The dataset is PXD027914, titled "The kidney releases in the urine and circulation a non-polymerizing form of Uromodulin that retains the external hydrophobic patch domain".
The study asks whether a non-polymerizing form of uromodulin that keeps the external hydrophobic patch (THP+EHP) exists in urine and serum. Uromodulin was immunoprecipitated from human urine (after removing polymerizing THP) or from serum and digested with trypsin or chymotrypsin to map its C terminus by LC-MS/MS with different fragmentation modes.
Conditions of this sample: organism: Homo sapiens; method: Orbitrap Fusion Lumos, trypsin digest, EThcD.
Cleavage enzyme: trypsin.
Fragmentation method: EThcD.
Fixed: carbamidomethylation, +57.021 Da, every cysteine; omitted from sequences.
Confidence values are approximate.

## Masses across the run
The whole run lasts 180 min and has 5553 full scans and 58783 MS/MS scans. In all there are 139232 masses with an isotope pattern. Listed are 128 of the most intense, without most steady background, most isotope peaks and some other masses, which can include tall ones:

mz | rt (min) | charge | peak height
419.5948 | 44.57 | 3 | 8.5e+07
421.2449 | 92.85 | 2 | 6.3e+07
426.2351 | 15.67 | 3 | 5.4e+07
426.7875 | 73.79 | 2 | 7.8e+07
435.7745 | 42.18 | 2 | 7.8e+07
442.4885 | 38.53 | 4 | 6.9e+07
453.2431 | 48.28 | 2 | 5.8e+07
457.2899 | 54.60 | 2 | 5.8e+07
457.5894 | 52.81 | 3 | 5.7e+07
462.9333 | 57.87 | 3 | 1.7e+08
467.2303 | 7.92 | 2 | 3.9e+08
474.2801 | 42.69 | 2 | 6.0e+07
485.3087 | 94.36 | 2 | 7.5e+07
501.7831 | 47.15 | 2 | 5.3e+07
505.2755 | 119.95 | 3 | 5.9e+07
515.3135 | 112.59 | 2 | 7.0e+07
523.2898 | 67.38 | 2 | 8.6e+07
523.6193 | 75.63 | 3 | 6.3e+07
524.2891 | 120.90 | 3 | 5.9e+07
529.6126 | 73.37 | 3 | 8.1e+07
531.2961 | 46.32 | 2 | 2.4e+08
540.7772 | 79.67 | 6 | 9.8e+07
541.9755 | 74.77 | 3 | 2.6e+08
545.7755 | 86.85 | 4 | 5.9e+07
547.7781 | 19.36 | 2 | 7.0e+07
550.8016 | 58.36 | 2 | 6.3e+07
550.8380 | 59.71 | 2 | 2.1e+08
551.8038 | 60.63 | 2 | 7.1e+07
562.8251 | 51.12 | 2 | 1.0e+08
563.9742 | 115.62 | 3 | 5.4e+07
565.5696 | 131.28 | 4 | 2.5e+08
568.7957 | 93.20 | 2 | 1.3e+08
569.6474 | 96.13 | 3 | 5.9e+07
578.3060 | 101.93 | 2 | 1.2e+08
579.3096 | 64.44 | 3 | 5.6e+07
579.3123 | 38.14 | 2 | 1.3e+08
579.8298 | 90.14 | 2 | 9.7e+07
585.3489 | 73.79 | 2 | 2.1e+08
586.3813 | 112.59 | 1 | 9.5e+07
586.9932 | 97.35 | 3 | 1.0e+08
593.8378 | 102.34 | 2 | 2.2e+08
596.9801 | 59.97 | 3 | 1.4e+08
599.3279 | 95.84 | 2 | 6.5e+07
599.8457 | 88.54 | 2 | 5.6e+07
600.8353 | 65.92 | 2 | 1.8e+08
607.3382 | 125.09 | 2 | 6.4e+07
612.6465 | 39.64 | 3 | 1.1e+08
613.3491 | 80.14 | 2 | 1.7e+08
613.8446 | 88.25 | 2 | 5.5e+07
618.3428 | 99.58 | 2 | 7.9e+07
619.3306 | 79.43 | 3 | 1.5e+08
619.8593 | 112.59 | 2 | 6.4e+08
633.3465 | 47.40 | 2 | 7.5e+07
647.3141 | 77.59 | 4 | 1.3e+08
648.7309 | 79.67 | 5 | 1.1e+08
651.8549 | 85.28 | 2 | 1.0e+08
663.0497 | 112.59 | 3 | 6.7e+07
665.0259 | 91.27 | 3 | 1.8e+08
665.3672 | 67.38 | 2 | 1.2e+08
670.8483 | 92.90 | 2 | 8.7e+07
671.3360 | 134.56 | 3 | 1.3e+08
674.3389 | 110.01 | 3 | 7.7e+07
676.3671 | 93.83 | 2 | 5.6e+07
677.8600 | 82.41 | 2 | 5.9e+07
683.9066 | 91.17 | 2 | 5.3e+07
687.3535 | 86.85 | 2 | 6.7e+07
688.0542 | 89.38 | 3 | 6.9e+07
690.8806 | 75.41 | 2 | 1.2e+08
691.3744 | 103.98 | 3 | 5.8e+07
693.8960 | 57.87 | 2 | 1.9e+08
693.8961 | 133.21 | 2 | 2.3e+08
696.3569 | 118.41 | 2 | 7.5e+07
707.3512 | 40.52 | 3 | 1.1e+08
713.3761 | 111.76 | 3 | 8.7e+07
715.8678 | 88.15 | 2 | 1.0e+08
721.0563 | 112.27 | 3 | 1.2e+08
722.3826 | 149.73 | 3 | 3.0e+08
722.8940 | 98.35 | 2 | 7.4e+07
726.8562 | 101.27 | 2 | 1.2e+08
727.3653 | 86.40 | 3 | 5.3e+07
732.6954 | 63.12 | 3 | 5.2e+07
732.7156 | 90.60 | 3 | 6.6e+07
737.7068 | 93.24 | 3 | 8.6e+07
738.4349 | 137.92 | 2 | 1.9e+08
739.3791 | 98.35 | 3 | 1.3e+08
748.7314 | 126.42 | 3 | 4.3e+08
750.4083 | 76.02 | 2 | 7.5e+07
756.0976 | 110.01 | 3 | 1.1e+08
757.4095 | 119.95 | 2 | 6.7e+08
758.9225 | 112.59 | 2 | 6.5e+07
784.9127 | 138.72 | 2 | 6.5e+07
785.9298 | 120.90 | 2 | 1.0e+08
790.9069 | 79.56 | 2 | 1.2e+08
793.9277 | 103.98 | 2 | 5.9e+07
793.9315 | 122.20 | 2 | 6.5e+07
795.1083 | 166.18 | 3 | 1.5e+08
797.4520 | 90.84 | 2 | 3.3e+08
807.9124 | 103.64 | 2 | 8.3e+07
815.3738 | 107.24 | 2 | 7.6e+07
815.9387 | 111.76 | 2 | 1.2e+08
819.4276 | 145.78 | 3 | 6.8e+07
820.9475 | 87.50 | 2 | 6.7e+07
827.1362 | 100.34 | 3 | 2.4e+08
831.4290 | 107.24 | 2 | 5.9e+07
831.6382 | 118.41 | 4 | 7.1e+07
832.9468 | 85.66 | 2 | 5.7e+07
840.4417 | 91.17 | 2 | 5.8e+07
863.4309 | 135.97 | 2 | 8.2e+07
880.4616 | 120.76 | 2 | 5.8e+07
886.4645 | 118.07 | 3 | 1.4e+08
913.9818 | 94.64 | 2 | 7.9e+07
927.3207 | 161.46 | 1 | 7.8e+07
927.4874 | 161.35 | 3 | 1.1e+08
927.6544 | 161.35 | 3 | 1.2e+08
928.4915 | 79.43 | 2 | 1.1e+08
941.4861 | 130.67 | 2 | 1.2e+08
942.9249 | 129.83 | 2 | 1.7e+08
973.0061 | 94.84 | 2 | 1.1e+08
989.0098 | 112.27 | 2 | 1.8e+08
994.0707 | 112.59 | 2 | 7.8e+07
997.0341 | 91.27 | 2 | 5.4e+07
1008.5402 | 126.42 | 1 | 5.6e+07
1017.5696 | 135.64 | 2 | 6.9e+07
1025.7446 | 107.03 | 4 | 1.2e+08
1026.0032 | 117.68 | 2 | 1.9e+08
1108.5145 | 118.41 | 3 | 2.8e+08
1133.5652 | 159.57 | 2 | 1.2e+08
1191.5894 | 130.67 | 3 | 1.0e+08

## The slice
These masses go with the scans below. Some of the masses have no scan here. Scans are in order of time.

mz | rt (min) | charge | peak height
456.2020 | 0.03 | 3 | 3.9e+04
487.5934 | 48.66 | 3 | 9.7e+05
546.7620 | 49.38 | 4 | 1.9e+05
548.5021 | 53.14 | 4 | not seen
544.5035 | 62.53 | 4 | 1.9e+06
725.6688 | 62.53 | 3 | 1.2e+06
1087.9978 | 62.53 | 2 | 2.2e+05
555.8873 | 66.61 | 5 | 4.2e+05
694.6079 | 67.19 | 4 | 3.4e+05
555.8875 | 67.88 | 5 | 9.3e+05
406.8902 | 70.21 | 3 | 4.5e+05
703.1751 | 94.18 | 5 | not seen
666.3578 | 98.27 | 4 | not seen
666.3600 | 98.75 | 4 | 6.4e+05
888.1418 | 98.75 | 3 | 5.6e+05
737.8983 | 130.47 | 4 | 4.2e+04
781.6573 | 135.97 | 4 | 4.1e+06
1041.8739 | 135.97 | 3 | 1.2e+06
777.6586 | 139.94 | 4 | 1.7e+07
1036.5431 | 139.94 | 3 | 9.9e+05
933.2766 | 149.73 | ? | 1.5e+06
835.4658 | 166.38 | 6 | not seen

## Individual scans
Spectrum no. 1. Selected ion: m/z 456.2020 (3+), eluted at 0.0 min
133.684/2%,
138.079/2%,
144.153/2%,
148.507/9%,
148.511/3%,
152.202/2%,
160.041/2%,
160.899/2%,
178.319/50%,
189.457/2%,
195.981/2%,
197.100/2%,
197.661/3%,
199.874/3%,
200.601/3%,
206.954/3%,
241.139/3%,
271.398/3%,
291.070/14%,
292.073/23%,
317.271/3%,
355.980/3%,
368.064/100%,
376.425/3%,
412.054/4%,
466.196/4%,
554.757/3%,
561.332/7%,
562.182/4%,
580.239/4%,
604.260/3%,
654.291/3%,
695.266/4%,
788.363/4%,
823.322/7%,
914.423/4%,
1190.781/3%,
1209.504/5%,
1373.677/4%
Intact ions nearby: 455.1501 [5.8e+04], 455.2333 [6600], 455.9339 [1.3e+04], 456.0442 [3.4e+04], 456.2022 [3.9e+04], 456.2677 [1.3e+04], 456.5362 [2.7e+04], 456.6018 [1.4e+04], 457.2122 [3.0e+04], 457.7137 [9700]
Marked peaks: 788.363 = z6+, 466.196 = c4+, 580.239 = c5+, 695.266 = c6+, 823.322 = c7+, 1209.504 = c10+
Match: VM(ox)DSNDQEKER
Confidence: 0.90
Competing matches: nothing close

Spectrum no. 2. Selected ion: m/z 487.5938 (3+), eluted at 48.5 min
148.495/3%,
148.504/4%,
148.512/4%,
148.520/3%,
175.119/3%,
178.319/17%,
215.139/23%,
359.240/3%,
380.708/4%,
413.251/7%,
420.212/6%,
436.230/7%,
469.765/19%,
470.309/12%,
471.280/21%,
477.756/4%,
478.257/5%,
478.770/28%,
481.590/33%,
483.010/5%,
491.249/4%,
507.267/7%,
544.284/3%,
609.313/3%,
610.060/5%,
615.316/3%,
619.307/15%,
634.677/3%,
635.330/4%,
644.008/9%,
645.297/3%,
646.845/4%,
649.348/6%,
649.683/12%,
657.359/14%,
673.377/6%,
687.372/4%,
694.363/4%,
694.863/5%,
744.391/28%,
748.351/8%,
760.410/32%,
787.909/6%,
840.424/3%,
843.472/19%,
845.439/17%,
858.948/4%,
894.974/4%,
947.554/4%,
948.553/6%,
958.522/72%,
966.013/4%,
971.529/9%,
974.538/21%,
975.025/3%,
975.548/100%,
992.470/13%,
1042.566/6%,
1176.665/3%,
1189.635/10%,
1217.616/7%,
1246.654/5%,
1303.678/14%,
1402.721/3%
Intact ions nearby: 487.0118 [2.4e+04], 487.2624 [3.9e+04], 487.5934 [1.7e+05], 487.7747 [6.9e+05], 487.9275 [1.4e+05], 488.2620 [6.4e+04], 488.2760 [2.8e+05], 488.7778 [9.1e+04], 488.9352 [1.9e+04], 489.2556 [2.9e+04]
Marked peaks: 175.119 = y1+, 436.230 = y4+, 507.267 = y5+, 635.330 = y6+, 420.212 = z4+, 491.249 = z5+, 619.307 = z6+, 748.351 = z7+, 992.470 = z9+, 1217.616 = z11+, 609.313 = z11++, 477.756 = b8++, 615.316 = b11++, 470.309 = c4+, 843.472 = c7+, 971.529 = c8+, 1042.566 = c9+, 1189.635 = c10+, 1246.654 = c11+, 1303.678 = c12+, 481.590 = p-H2O+++
Match: QVKPFPEQAFGGR
Confidence: 0.99
Competing matches: nothing close

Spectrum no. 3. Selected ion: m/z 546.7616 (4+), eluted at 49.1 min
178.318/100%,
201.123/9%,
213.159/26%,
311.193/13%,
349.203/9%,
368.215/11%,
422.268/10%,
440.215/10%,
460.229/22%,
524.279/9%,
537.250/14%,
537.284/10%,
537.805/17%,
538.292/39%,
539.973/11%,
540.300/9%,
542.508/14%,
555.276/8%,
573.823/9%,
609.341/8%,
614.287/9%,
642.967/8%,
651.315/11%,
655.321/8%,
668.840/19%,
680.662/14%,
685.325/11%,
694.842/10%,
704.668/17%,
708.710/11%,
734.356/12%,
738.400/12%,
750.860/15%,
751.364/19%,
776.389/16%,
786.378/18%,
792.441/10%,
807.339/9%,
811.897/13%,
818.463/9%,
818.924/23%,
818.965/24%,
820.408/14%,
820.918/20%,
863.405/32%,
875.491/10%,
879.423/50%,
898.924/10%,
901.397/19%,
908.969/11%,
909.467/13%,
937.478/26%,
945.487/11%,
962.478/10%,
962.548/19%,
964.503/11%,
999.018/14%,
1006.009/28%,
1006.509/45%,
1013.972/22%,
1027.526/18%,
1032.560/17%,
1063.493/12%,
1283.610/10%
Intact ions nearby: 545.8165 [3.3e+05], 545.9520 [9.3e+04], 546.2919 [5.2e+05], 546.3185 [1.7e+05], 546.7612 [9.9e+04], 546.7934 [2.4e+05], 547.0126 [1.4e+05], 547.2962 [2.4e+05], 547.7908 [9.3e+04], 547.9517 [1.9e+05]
Marked peaks: 694.842 = y12++, 642.967 = y17+++, 680.662 = y18+++, 537.250 = z10++, 750.860 = z13++, 786.378 = z14++, 614.287 = c6+, 685.325 = c7+, 1283.610 = c12+, 901.397 = c17++, 1013.972 = c19++, 542.508 = p-NH3++++, 751.364 = z13++ 13C
Match: GSLDSHAQWLGNDCGSVKPR
Confidence: 0.90
Competing matches: nothing close

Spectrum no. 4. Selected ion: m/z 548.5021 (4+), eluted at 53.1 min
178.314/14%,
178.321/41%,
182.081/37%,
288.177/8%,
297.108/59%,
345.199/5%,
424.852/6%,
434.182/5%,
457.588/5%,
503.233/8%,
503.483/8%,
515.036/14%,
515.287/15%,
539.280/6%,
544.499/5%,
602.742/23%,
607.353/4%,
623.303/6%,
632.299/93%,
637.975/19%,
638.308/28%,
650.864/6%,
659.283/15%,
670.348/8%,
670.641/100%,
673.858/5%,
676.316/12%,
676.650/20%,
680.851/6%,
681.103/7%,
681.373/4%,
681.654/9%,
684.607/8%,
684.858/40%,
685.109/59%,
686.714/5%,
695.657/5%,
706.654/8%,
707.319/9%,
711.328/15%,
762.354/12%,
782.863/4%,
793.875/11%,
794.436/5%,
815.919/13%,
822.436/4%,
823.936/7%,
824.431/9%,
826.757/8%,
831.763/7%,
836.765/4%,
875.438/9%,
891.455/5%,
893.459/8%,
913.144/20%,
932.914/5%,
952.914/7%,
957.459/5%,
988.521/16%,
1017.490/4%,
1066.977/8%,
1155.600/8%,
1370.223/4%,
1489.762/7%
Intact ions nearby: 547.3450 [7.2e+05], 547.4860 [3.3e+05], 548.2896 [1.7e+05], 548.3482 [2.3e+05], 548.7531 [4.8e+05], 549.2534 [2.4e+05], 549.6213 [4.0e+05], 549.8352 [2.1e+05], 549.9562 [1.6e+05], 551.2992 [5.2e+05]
Marked peaks: 182.081 = y1+, 297.108 = y2+, 891.455 = y7+, 762.354 = z6+, 875.438 = z7+, 988.521 = z8+, 623.303 = z10++, 952.914 = z16++, 706.654 = z18+++, 434.182 = b12+++, 707.319 = b13++, 632.299 = b17+++, 670.641 = b18+++, 288.177 = c3+, 345.199 = c4+, 539.280 = c6+, 602.742 = c11++, 659.283 = c12++, 793.875 = c14++, 637.975 = c17+++, 676.316 = c18+++, 638.308 = c17+++ 13C, 676.650 = c18+++ 13C
Match: GRGGGHCM(ox)TCPIIRDPIDY
Confidence: 0.99
Competing matches: nothing close

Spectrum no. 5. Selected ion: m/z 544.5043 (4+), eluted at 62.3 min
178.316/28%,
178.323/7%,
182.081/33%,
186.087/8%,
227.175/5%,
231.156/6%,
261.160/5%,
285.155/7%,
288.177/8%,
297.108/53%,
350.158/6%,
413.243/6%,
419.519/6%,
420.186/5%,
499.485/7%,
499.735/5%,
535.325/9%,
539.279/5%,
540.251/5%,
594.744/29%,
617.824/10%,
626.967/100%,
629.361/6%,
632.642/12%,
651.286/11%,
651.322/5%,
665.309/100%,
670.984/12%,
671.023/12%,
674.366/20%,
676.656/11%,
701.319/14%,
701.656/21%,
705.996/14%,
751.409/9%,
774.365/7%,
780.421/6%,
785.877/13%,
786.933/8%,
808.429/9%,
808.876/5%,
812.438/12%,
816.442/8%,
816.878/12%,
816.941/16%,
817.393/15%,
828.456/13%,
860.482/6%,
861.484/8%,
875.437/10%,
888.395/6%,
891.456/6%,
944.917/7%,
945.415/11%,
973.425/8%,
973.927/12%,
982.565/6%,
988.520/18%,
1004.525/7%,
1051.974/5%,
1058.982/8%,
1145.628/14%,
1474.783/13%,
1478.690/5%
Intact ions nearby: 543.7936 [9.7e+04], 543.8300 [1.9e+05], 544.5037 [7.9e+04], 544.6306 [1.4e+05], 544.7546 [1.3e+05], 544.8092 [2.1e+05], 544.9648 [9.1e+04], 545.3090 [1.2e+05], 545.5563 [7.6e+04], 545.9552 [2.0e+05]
Relative to scan 4, this peptide measures about 15.99 Da lighter. Shared peaks include that scan's c3+, c6+, y1+, y2+, y7+, z7+ and z8+. Shifted by that mass, divided by the ion's charge: that scan's b17+++ to 626.967, b18+++ to 665.309, c11++ to 594.744, c12++ to 651.286, c14++ to 785.877.
Marked peaks: 182.081 = y1+, 297.108 = y2+, 891.456 = y7+, 875.437 = z7+, 988.520 = z8+, 944.917 = z16++, 973.425 = z17++, 701.319 = z18+++, 626.967 = b17+++, 665.309 = b18+++, 231.156 = c2+, 288.177 = c3+, 539.279 = c6+, 350.158 = c7++, 594.744 = c11++, 651.286 = c12++, 785.877 = c14++, 632.642 = c17+++, 670.984 = c18+++, 227.175 = internal-II, 701.656 = z18+++ 13C, 945.415 = z16++ 13C, 973.927 = z17++ 13C
Match: GRGGGHCMTCPIIRDPIDY
Confidence: 0.99
Competing matches: nothing close

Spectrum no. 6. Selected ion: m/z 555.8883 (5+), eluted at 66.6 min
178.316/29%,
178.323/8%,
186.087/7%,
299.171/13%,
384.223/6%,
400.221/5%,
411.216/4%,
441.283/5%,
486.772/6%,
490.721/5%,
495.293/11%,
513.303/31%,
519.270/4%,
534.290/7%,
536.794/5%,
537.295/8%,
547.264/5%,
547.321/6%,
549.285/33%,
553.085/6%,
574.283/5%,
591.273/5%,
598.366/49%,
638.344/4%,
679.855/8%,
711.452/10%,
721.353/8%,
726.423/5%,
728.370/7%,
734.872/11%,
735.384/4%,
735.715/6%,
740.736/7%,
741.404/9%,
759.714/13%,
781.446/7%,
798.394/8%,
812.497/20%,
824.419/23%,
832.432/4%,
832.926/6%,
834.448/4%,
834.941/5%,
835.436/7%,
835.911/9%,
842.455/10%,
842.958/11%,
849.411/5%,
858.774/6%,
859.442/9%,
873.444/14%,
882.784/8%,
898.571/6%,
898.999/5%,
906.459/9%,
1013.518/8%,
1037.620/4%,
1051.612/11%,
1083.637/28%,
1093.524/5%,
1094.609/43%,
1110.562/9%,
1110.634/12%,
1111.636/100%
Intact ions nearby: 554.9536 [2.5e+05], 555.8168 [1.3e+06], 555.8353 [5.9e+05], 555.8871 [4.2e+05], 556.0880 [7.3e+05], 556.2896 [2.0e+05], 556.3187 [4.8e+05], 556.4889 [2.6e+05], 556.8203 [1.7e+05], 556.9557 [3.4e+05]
Marked peaks: 842.455 = z15++, 898.999 = z16++, 858.774 = z23+++, 186.087 = b2+, 574.283 = c5+, 721.353 = c6+, 490.721 = c9++, 1093.524 = c10+, 547.264 = c10++, 835.911 = c16++, 1013.518 = c19++, 759.714 = c21+++, 873.444 = c24+++, 638.344 = y11-H2O++, 842.958 = z15++ 13C
Match: NAHPHFSGDLAVVHNGIIENHEVLR
Confidence: 0.45
Competing matches: NAHPHFSGDIAVVHNGIIENHEVLR [0.45]
The sequence fits with Ile and with Leu.

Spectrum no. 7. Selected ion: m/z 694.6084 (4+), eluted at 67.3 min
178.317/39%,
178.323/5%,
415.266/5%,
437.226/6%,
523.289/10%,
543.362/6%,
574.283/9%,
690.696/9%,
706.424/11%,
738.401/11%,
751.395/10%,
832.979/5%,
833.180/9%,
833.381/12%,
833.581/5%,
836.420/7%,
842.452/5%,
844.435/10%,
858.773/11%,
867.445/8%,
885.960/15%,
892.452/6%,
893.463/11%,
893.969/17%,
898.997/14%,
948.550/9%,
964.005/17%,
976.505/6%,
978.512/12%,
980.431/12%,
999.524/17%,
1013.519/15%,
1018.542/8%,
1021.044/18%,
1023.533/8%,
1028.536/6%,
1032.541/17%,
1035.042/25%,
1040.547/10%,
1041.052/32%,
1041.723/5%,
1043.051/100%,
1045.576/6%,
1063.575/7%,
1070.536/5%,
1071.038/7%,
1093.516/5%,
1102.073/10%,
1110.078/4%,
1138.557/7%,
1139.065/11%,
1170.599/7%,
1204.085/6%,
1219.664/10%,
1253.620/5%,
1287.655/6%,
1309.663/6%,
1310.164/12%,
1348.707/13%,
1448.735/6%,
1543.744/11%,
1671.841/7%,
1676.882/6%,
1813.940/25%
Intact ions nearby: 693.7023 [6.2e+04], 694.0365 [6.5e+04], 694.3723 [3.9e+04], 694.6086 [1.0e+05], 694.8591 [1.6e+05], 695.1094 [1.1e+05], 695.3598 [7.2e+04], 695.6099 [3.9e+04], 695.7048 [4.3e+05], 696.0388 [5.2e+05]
Marked peaks: 1110.078 = y20++, 751.395 = z6+, 842.452 = z15++, 898.997 = z16++, 1028.536 = z19++, 1102.073 = z20++, 1170.599 = z21++, 1287.655 = z23++, 858.773 = z23+++, 437.226 = c4+, 574.283 = c5+, 980.431 = c9+, 1093.516 = c10+, 892.452 = c17++, 1013.519 = c19++, 1070.536 = c20++, 1139.065 = c21++, 1309.663 = c24++, 1071.038 = c20++ 13C, 1310.164 = c24++ 13C
Match: NAHPHFSGDLAVVHNGIIENHEVLR
Confidence: 0.45
Competing matches: NAHPHFSGDIAVVHNGIIENHEVLR [0.45]
The sequence fits with Ile and with Leu.

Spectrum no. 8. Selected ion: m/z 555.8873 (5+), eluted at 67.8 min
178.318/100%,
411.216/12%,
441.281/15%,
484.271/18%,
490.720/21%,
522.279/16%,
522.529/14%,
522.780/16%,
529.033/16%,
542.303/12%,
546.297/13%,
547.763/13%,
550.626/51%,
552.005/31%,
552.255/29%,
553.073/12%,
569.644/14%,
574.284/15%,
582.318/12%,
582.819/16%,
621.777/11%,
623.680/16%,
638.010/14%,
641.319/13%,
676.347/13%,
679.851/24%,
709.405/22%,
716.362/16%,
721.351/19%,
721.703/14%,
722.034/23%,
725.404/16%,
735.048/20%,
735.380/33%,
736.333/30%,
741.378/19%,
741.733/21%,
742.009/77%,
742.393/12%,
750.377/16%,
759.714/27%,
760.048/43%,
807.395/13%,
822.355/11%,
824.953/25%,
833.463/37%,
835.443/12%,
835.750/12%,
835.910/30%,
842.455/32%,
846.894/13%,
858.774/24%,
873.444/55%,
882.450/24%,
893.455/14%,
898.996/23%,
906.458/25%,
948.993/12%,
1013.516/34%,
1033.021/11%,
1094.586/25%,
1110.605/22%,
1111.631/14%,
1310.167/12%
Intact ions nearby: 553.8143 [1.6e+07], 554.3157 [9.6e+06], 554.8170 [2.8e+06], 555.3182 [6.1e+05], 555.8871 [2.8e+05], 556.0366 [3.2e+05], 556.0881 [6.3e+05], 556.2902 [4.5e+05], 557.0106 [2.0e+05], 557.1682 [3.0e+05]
Marked peaks: 582.318 = z10++, 842.455 = z15++, 898.996 = z16++, 638.010 = z17+++, 735.048 = z20+++, 858.774 = z23+++, 882.450 = z24+++, 574.284 = c5+, 721.351 = c6+, 490.720 = c9++, 750.377 = c14++, 807.395 = c15++, 835.910 = c16++, 948.993 = c18++, 1013.516 = c19++, 759.714 = c21+++, 835.750 = c23+++, 873.444 = c24+++, 582.819 = z10++ 13C, 735.380 = z20+++ 13C, 760.048 = c21+++ 13C
Match: NAHPHFSGDLAVVHNGIIENHEVLR
Confidence: 0.50
Competing matches: NAHPHFSGDIAVVHNGIIENHEVLR [0.50]
The sequence fits with Ile and with Leu.

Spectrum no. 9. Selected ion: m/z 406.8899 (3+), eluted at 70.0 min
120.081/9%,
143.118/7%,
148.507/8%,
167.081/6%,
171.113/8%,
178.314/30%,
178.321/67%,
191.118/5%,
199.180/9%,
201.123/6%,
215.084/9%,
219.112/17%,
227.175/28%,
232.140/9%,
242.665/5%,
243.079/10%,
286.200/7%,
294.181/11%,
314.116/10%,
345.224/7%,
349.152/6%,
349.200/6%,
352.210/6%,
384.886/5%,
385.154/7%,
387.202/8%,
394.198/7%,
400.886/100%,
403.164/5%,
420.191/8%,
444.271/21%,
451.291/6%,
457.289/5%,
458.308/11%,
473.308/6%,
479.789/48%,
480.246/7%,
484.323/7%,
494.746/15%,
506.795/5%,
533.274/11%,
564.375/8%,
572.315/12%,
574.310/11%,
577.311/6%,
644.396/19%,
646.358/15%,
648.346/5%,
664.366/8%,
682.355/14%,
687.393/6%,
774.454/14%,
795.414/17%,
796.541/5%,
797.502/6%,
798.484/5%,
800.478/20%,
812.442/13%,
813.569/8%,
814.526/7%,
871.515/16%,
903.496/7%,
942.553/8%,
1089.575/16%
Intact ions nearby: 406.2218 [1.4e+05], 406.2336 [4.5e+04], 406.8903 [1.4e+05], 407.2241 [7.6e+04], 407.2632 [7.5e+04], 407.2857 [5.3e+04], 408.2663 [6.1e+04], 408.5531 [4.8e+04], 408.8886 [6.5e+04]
Marked peaks: 352.210 = y5++, 444.271 = y7++, 479.789 = y8++, 574.310 = z4+, 687.393 = z5+, 800.478 = z6+, 871.515 = z7+, 942.553 = z8+, 403.164 = b4+, 349.152 = c3+, 420.191 = c4+, 533.274 = c5+, 646.358 = c6+, 774.454 = c7+, 903.496 = c8+, 1089.575 = c9+, 572.315 = y4-H2O+, 798.484 = y6-H2O+, 243.079 = b2-H2O+, 314.116 = b3-H2O+, 385.154 = b4-H2O+, 400.886 = p-H2O+++, 199.180 = internal-LL-CO, 227.175 = internal-LL, 387.202 = internal-MAAL
Match: EMAALLKEWK
Confidence: 0.99
Competing matches: nothing close

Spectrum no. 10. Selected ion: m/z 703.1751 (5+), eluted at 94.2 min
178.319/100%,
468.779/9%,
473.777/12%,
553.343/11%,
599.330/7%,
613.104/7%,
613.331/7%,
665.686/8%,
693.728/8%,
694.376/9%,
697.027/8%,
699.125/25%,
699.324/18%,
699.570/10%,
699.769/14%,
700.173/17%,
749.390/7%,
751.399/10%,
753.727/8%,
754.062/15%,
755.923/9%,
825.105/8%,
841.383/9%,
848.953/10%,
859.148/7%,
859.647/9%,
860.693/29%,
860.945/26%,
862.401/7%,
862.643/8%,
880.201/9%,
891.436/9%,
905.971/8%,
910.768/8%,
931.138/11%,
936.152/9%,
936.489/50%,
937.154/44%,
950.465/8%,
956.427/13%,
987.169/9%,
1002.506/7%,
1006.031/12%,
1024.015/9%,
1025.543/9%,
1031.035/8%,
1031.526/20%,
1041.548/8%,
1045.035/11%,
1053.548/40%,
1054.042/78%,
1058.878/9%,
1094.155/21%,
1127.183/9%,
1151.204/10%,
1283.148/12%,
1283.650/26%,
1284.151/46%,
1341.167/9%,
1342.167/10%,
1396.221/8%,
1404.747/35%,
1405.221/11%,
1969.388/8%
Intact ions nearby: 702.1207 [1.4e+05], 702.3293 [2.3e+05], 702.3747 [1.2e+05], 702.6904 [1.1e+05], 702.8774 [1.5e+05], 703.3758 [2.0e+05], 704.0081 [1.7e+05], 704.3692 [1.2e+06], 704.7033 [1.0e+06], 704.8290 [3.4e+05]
Marked peaks: none made
Match: not identified

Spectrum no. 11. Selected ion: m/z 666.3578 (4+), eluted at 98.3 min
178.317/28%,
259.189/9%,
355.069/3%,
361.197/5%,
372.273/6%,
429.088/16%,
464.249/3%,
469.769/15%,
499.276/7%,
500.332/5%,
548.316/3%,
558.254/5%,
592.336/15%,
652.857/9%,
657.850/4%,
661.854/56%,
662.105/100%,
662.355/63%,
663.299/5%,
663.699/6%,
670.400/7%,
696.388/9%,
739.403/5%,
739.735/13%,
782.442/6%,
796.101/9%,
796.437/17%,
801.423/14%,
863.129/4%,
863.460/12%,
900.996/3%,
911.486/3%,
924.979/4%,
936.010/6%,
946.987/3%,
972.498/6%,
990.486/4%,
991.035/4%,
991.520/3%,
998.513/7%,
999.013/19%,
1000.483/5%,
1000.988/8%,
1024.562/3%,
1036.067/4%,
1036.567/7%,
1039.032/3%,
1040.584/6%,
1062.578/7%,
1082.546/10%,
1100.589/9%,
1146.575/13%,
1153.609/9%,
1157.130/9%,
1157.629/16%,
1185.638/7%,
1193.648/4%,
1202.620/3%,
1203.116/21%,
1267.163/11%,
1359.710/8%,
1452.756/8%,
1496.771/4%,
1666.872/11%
Marked peaks: 592.336 = y11++, 696.388 = y13++, 739.403 = y21+++, 1193.648 = y23++, 796.101 = y23+++, 259.189 = z2+, 372.273 = z3+, 500.332 = z4+, 499.276 = z9++, 652.857 = z12++, 801.423 = z15++, 936.010 = z18++, 1036.067 = z20++, 1100.589 = z21++, 1157.130 = z22++, 1185.638 = z23++, 464.249 = c4+, 1062.578 = c10+, 1359.710 = c13+, 1496.771 = c14+, 1666.872 = c16+, 946.987 = c18++, 1039.032 = c20++, 1082.546 = c21++, 1146.575 = c22++, 1203.116 = c23++, 558.254 = b5-H2O+, 661.854 = p-H2O++++, 662.105 = p-NH3++++, 662.355 = p-NH3++++ 13C, 739.735 = y21+++ 13C, 796.437 = y23+++ 13C, 1036.567 = z20++ 13C, 1157.629 = z22++ 13C
Match: EFGLEVTAVVEPAHGIEPSPSQLKK
Confidence: 0.99
Competing matches: nothing close
Further peaks fit a co-eluting peptide: YELEQPLVWR (2+), giving 361.197 = y2+, 663.299 = b5+, 670.400 = y5+, 972.498 = b8+, 1040.584 = y8+

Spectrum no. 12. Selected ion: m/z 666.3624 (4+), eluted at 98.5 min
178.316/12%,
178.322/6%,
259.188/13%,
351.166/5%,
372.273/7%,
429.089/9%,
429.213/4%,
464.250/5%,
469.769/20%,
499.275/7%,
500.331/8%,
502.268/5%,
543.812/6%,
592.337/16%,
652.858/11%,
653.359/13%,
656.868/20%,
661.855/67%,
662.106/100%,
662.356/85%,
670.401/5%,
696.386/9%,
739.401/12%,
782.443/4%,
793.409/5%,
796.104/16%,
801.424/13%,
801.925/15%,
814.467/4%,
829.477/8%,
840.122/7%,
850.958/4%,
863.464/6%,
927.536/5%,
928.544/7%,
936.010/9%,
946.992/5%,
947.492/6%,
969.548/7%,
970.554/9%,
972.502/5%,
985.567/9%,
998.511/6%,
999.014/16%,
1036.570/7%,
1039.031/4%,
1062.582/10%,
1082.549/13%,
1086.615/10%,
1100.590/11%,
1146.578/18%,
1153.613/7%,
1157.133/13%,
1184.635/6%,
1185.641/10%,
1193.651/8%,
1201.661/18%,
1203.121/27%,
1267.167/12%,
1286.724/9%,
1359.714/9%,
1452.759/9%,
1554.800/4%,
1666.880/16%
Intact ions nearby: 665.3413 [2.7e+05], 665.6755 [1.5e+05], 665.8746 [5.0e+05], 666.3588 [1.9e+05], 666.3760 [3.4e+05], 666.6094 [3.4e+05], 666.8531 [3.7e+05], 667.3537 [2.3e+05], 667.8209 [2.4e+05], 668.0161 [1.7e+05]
Same precursor as scan 11 and at about the same time. Shared peaks include scan 11's z4+, z9++, z12++, z15++, z18++, z21++, z22++ and z23++.
Marked peaks: 592.337 = y11++, 696.386 = y13++, 739.401 = y21+++, 1193.651 = y23++, 796.104 = y23+++, 259.188 = z2+, 372.273 = z3+, 500.331 = z4+, 499.275 = z9++, 652.858 = z12++, 801.424 = z15++, 850.958 = z16++, 936.010 = z18++, 1100.590 = z21++, 1157.133 = z22++, 1185.641 = z23++, 351.166 = c3+, 464.250 = c4+, 793.409 = c7+, 1062.582 = c10+, 1359.714 = c13+, 1666.880 = c16+, 946.992 = c18++, 1039.031 = c20++, 1082.549 = c21++, 1146.578 = c22++, 1203.121 = c23++, 1184.635 = y23-H2O++, 429.213 = b4-H2O+, 661.855 = p-H2O++++, 662.106 = p-NH3++++, 653.359 = z12++ 13C, 662.356 = p-NH3++++ 13C, 801.925 = z15++ 13C, 947.492 = c18++ 13C
Match: EFGLEVTAVVEPAHGIEPSPSQLKK
Confidence: 0.90
Competing matches: nothing close
Further peaks fit a co-eluting peptide: MLTGVNVLADAVK (2+), giving 502.268 = b5+, 829.477 = y8+, 928.544 = y9+, 985.567 = y10+, 1086.615 = y11+

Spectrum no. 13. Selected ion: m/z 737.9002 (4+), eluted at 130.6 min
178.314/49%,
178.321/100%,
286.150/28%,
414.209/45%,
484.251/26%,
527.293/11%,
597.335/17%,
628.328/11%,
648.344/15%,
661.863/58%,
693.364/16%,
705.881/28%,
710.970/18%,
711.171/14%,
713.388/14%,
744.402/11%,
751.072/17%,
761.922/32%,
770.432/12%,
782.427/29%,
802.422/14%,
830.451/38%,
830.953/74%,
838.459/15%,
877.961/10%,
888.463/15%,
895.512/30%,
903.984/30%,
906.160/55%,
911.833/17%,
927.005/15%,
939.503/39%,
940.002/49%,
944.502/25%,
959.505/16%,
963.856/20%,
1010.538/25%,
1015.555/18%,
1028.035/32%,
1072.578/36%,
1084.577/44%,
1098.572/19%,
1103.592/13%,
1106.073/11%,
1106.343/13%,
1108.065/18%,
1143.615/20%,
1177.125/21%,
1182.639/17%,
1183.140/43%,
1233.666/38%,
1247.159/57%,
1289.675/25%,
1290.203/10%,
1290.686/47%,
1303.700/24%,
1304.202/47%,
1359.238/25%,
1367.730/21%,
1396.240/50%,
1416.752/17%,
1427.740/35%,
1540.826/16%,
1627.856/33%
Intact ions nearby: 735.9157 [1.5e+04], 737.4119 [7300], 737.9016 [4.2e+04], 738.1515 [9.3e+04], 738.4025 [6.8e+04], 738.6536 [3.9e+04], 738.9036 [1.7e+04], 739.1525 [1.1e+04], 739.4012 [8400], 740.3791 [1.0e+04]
Marked peaks: 713.388 = y13++, 838.459 = y15++, 782.427 = z7+, 895.512 = z8+, 1010.538 = z9+, 661.863 = z12++, 761.922 = z14++, 830.451 = z15++, 903.984 = z16++, 939.503 = z17++, 1103.592 = z21++, 1177.125 = z22++, 1233.666 = z23++, 1290.203 = z24++, 906.160 = z25+++, 944.502 = z26+++, 484.251 = c4+, 597.335 = c5+, 744.402 = c6+, 1015.555 = c9+, 1072.578 = c10+, 1143.615 = c11+, 1290.686 = c12+, 1427.740 = c13+, 1540.826 = c14+, 1627.856 = c15+, 927.005 = c17++, 1028.035 = c19++, 1084.577 = c20++, 1182.639 = c22++, 1247.159 = c23++, 1303.700 = c24++, 1367.730 = c25++, 1396.240 = c26++, 1098.572 = z10+H+, 628.328 = b12-H2O++, 1289.675 = c12-H+, 830.953 = z15++ 13C, 940.002 = z17++ 13C, 1183.140 = c22++ 13C, 1304.202 = c24++ 13C
Match: TDHILFIASGAFHLSKPSDLVPELQGR
Confidence: 0.99
Competing matches: nothing close

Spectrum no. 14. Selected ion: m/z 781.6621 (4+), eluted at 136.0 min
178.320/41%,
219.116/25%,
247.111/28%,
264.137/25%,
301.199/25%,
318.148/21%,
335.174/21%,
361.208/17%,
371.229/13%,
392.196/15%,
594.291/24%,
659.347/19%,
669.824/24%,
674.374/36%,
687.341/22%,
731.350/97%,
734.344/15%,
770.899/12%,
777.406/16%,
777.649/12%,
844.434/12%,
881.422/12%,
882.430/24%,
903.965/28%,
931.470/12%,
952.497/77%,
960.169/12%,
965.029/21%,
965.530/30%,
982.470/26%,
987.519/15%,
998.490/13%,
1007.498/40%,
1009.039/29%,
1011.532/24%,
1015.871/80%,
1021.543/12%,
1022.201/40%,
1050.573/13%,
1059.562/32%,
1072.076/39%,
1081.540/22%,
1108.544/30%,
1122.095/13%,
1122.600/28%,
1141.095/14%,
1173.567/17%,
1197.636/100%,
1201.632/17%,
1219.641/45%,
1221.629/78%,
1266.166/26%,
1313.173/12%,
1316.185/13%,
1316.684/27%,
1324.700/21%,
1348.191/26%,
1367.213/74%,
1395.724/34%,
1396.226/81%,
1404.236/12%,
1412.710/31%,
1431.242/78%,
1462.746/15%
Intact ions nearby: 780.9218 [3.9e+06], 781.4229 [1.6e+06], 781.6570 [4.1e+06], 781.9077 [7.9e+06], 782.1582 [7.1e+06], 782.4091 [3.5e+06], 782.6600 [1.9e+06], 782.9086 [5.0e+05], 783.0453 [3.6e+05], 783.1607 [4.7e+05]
Marked peaks: 998.490 = y10+, 903.965 = y18++, 1324.700 = y25++, 301.199 = z3+, 687.341 = z7+, 881.422 = z9+, 982.470 = z10+, 1081.540 = z11+, 669.824 = z14++, 734.344 = z15++, 952.497 = z19++, 1009.039 = z20++, 1059.562 = z21++, 1141.095 = z22++, 1197.636 = z23++, 1266.166 = z24++, 1316.684 = z25++, 1367.213 = z26++, 1395.724 = z27++, 1431.242 = z28++, 987.519 = z29+++, 247.111 = b2+, 318.148 = b3+, 659.347 = b12++, 264.137 = c2+, 335.174 = c3+, 392.196 = c4+, 594.291 = c6+, 731.350 = c7+, 844.434 = c8+, 1007.498 = c9+, 1108.544 = c10+, 1221.629 = c11+, 965.029 = c18++, 1072.076 = c20++, 1122.600 = c21++, 1219.641 = c23++, 1348.191 = c26++, 1412.710 = c27++, 1316.185 = y25-NH3++, 882.430 = z9+H+, 219.116 = a2+, 777.406 = p-NH3++++, 965.530 = c18++ 13C, 1396.226 = z27++ 13C
Match: M(ox)VAGTTHLYTLLPIIEAADVTGHDAAEVAK
Confidence: 0.90
Competing matches: nothing close

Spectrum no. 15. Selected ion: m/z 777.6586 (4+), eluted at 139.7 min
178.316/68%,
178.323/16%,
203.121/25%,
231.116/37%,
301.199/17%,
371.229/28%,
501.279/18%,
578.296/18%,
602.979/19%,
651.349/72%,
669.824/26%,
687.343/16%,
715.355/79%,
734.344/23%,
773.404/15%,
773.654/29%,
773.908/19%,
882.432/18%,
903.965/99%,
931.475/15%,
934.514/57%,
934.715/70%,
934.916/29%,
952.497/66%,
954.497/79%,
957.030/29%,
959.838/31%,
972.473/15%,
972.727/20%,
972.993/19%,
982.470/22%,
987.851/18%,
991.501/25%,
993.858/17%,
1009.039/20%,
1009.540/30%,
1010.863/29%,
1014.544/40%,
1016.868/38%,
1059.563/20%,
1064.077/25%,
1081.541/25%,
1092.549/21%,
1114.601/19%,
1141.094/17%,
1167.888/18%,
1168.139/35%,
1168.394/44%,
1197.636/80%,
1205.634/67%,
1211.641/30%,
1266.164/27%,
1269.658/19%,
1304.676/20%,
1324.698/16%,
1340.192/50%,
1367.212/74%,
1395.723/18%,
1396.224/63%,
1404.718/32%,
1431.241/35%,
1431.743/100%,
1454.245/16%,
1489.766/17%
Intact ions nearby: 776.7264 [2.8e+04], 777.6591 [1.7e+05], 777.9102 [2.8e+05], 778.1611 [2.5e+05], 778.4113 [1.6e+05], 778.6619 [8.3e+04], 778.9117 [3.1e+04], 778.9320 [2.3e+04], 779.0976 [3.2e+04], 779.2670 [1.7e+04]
Against scan 14, the neutral mass is about 16.01 Da lighter. The peaks in common include that scan's z20++, z21++, z22++, z23++, z24++, z26++, z27++ and z28++. Moved by the same mass, divided by the ion's charge: that scan's b12++ to 651.349, c9+ to 991.501, c10+ to 1092.549, c11+ to 1205.634, c18++ to 957.030.
Marked peaks: 903.965 = y18++, 602.979 = y18+++, 1324.698 = y25++, 959.838 = y28+++, 301.199 = z3+, 501.279 = z5+, 687.343 = z7+, 982.470 = z10+, 1081.541 = z11+, 669.824 = z14++, 734.344 = z15++, 952.497 = z19++, 1009.039 = z20++, 1059.563 = z21++, 1141.094 = z22++, 1197.636 = z23++, 1266.164 = z24++, 1367.212 = z26++, 1395.723 = z27++, 1431.241 = z28++, 954.497 = z28+++, 231.116 = b2+, 651.349 = b12++, 578.296 = c6+, 715.355 = c7+, 991.501 = c9+, 1092.549 = c10+, 1205.634 = c11+, 957.030 = c18++, 1014.544 = c19++, 1064.077 = c20++, 1114.601 = c21++, 1211.641 = c23++, 1304.676 = c25++, 1340.192 = c26++, 1404.718 = c27++, 1454.245 = c28++, 1489.766 = c29++, 882.432 = z9+H+, 203.121 = a2+, 773.404 = p-NH3++++, 773.654 = p-NH3++++ 13C, 773.908 = p-NH3++++ 13C2, 1009.540 = z20++ 13C, 1431.743 = z28++ 13C
Match: MVAGTTHLYTLLPIIEAADVTGHDAAEVAK
Confidence: 0.99
Competing matches: nothing close

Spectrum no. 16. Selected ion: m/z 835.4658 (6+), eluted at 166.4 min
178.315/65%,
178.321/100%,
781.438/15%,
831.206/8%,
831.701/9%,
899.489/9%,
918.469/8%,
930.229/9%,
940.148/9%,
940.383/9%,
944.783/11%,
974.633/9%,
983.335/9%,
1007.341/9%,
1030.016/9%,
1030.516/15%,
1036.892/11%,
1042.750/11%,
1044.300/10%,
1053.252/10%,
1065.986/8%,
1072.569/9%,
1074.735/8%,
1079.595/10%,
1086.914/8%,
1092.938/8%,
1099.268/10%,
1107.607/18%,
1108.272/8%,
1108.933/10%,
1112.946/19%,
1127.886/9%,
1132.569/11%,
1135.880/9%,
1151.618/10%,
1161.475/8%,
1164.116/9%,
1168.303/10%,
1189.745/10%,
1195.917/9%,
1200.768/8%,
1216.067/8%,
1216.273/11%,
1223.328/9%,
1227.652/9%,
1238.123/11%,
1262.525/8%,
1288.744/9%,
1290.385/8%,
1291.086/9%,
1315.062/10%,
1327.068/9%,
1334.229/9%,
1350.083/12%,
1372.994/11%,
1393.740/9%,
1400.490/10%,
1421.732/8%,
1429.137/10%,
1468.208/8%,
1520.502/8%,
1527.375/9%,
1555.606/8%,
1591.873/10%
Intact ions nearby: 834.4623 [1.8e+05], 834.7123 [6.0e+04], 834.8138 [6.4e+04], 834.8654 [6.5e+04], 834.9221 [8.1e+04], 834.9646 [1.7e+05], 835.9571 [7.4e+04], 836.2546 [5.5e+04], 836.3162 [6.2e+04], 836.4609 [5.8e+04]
Marked peaks: none made
Match: no confident match

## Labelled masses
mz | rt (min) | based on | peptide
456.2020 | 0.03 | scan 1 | VM(ox)DSNDQEKER
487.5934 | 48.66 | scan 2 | QVKPFPEQAFGGR
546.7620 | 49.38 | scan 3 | GSLDSHAQWLGNDCGSVKPR
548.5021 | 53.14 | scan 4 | GRGGGHCM(ox)TCPIIRDPIDY
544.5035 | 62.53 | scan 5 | GRGGGHCMTCPIIRDPIDY
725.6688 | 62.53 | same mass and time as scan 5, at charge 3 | GRGGGHCMTCPIIRDPIDY
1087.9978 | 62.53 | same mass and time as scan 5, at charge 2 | GRGGGHCMTCPIIRDPIDY
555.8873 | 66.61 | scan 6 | NAHPHFSGDLAVVHNGIIENHEVLR (I or L uncertain)
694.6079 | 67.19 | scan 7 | NAHPHFSGDLAVVHNGIIENHEVLR (I or L uncertain)
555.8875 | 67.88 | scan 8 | NAHPHFSGDLAVVHNGIIENHEVLR (I or L uncertain)
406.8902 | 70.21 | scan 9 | EMAALLKEWK
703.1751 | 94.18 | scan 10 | no label
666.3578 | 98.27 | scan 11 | EFGLEVTAVVEPAHGIEPSPSQLKK
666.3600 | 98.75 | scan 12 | EFGLEVTAVVEPAHGIEPSPSQLKK
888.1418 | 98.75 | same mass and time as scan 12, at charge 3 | EFGLEVTAVVEPAHGIEPSPSQLKK
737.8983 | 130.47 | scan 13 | TDHILFIASGAFHLSKPSDLVPELQGR
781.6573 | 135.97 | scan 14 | M(ox)VAGTTHLYTLLPIIEAADVTGHDAAEVAK
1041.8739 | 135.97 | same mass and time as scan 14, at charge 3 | M(ox)VAGTTHLYTLLPIIEAADVTGHDAAEVAK
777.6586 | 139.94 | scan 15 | MVAGTTHLYTLLPIIEAADVTGHDAAEVAK
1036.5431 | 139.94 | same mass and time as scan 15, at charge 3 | MVAGTTHLYTLLPIIEAADVTGHDAAEVAK
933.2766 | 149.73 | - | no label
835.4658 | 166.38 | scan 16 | no label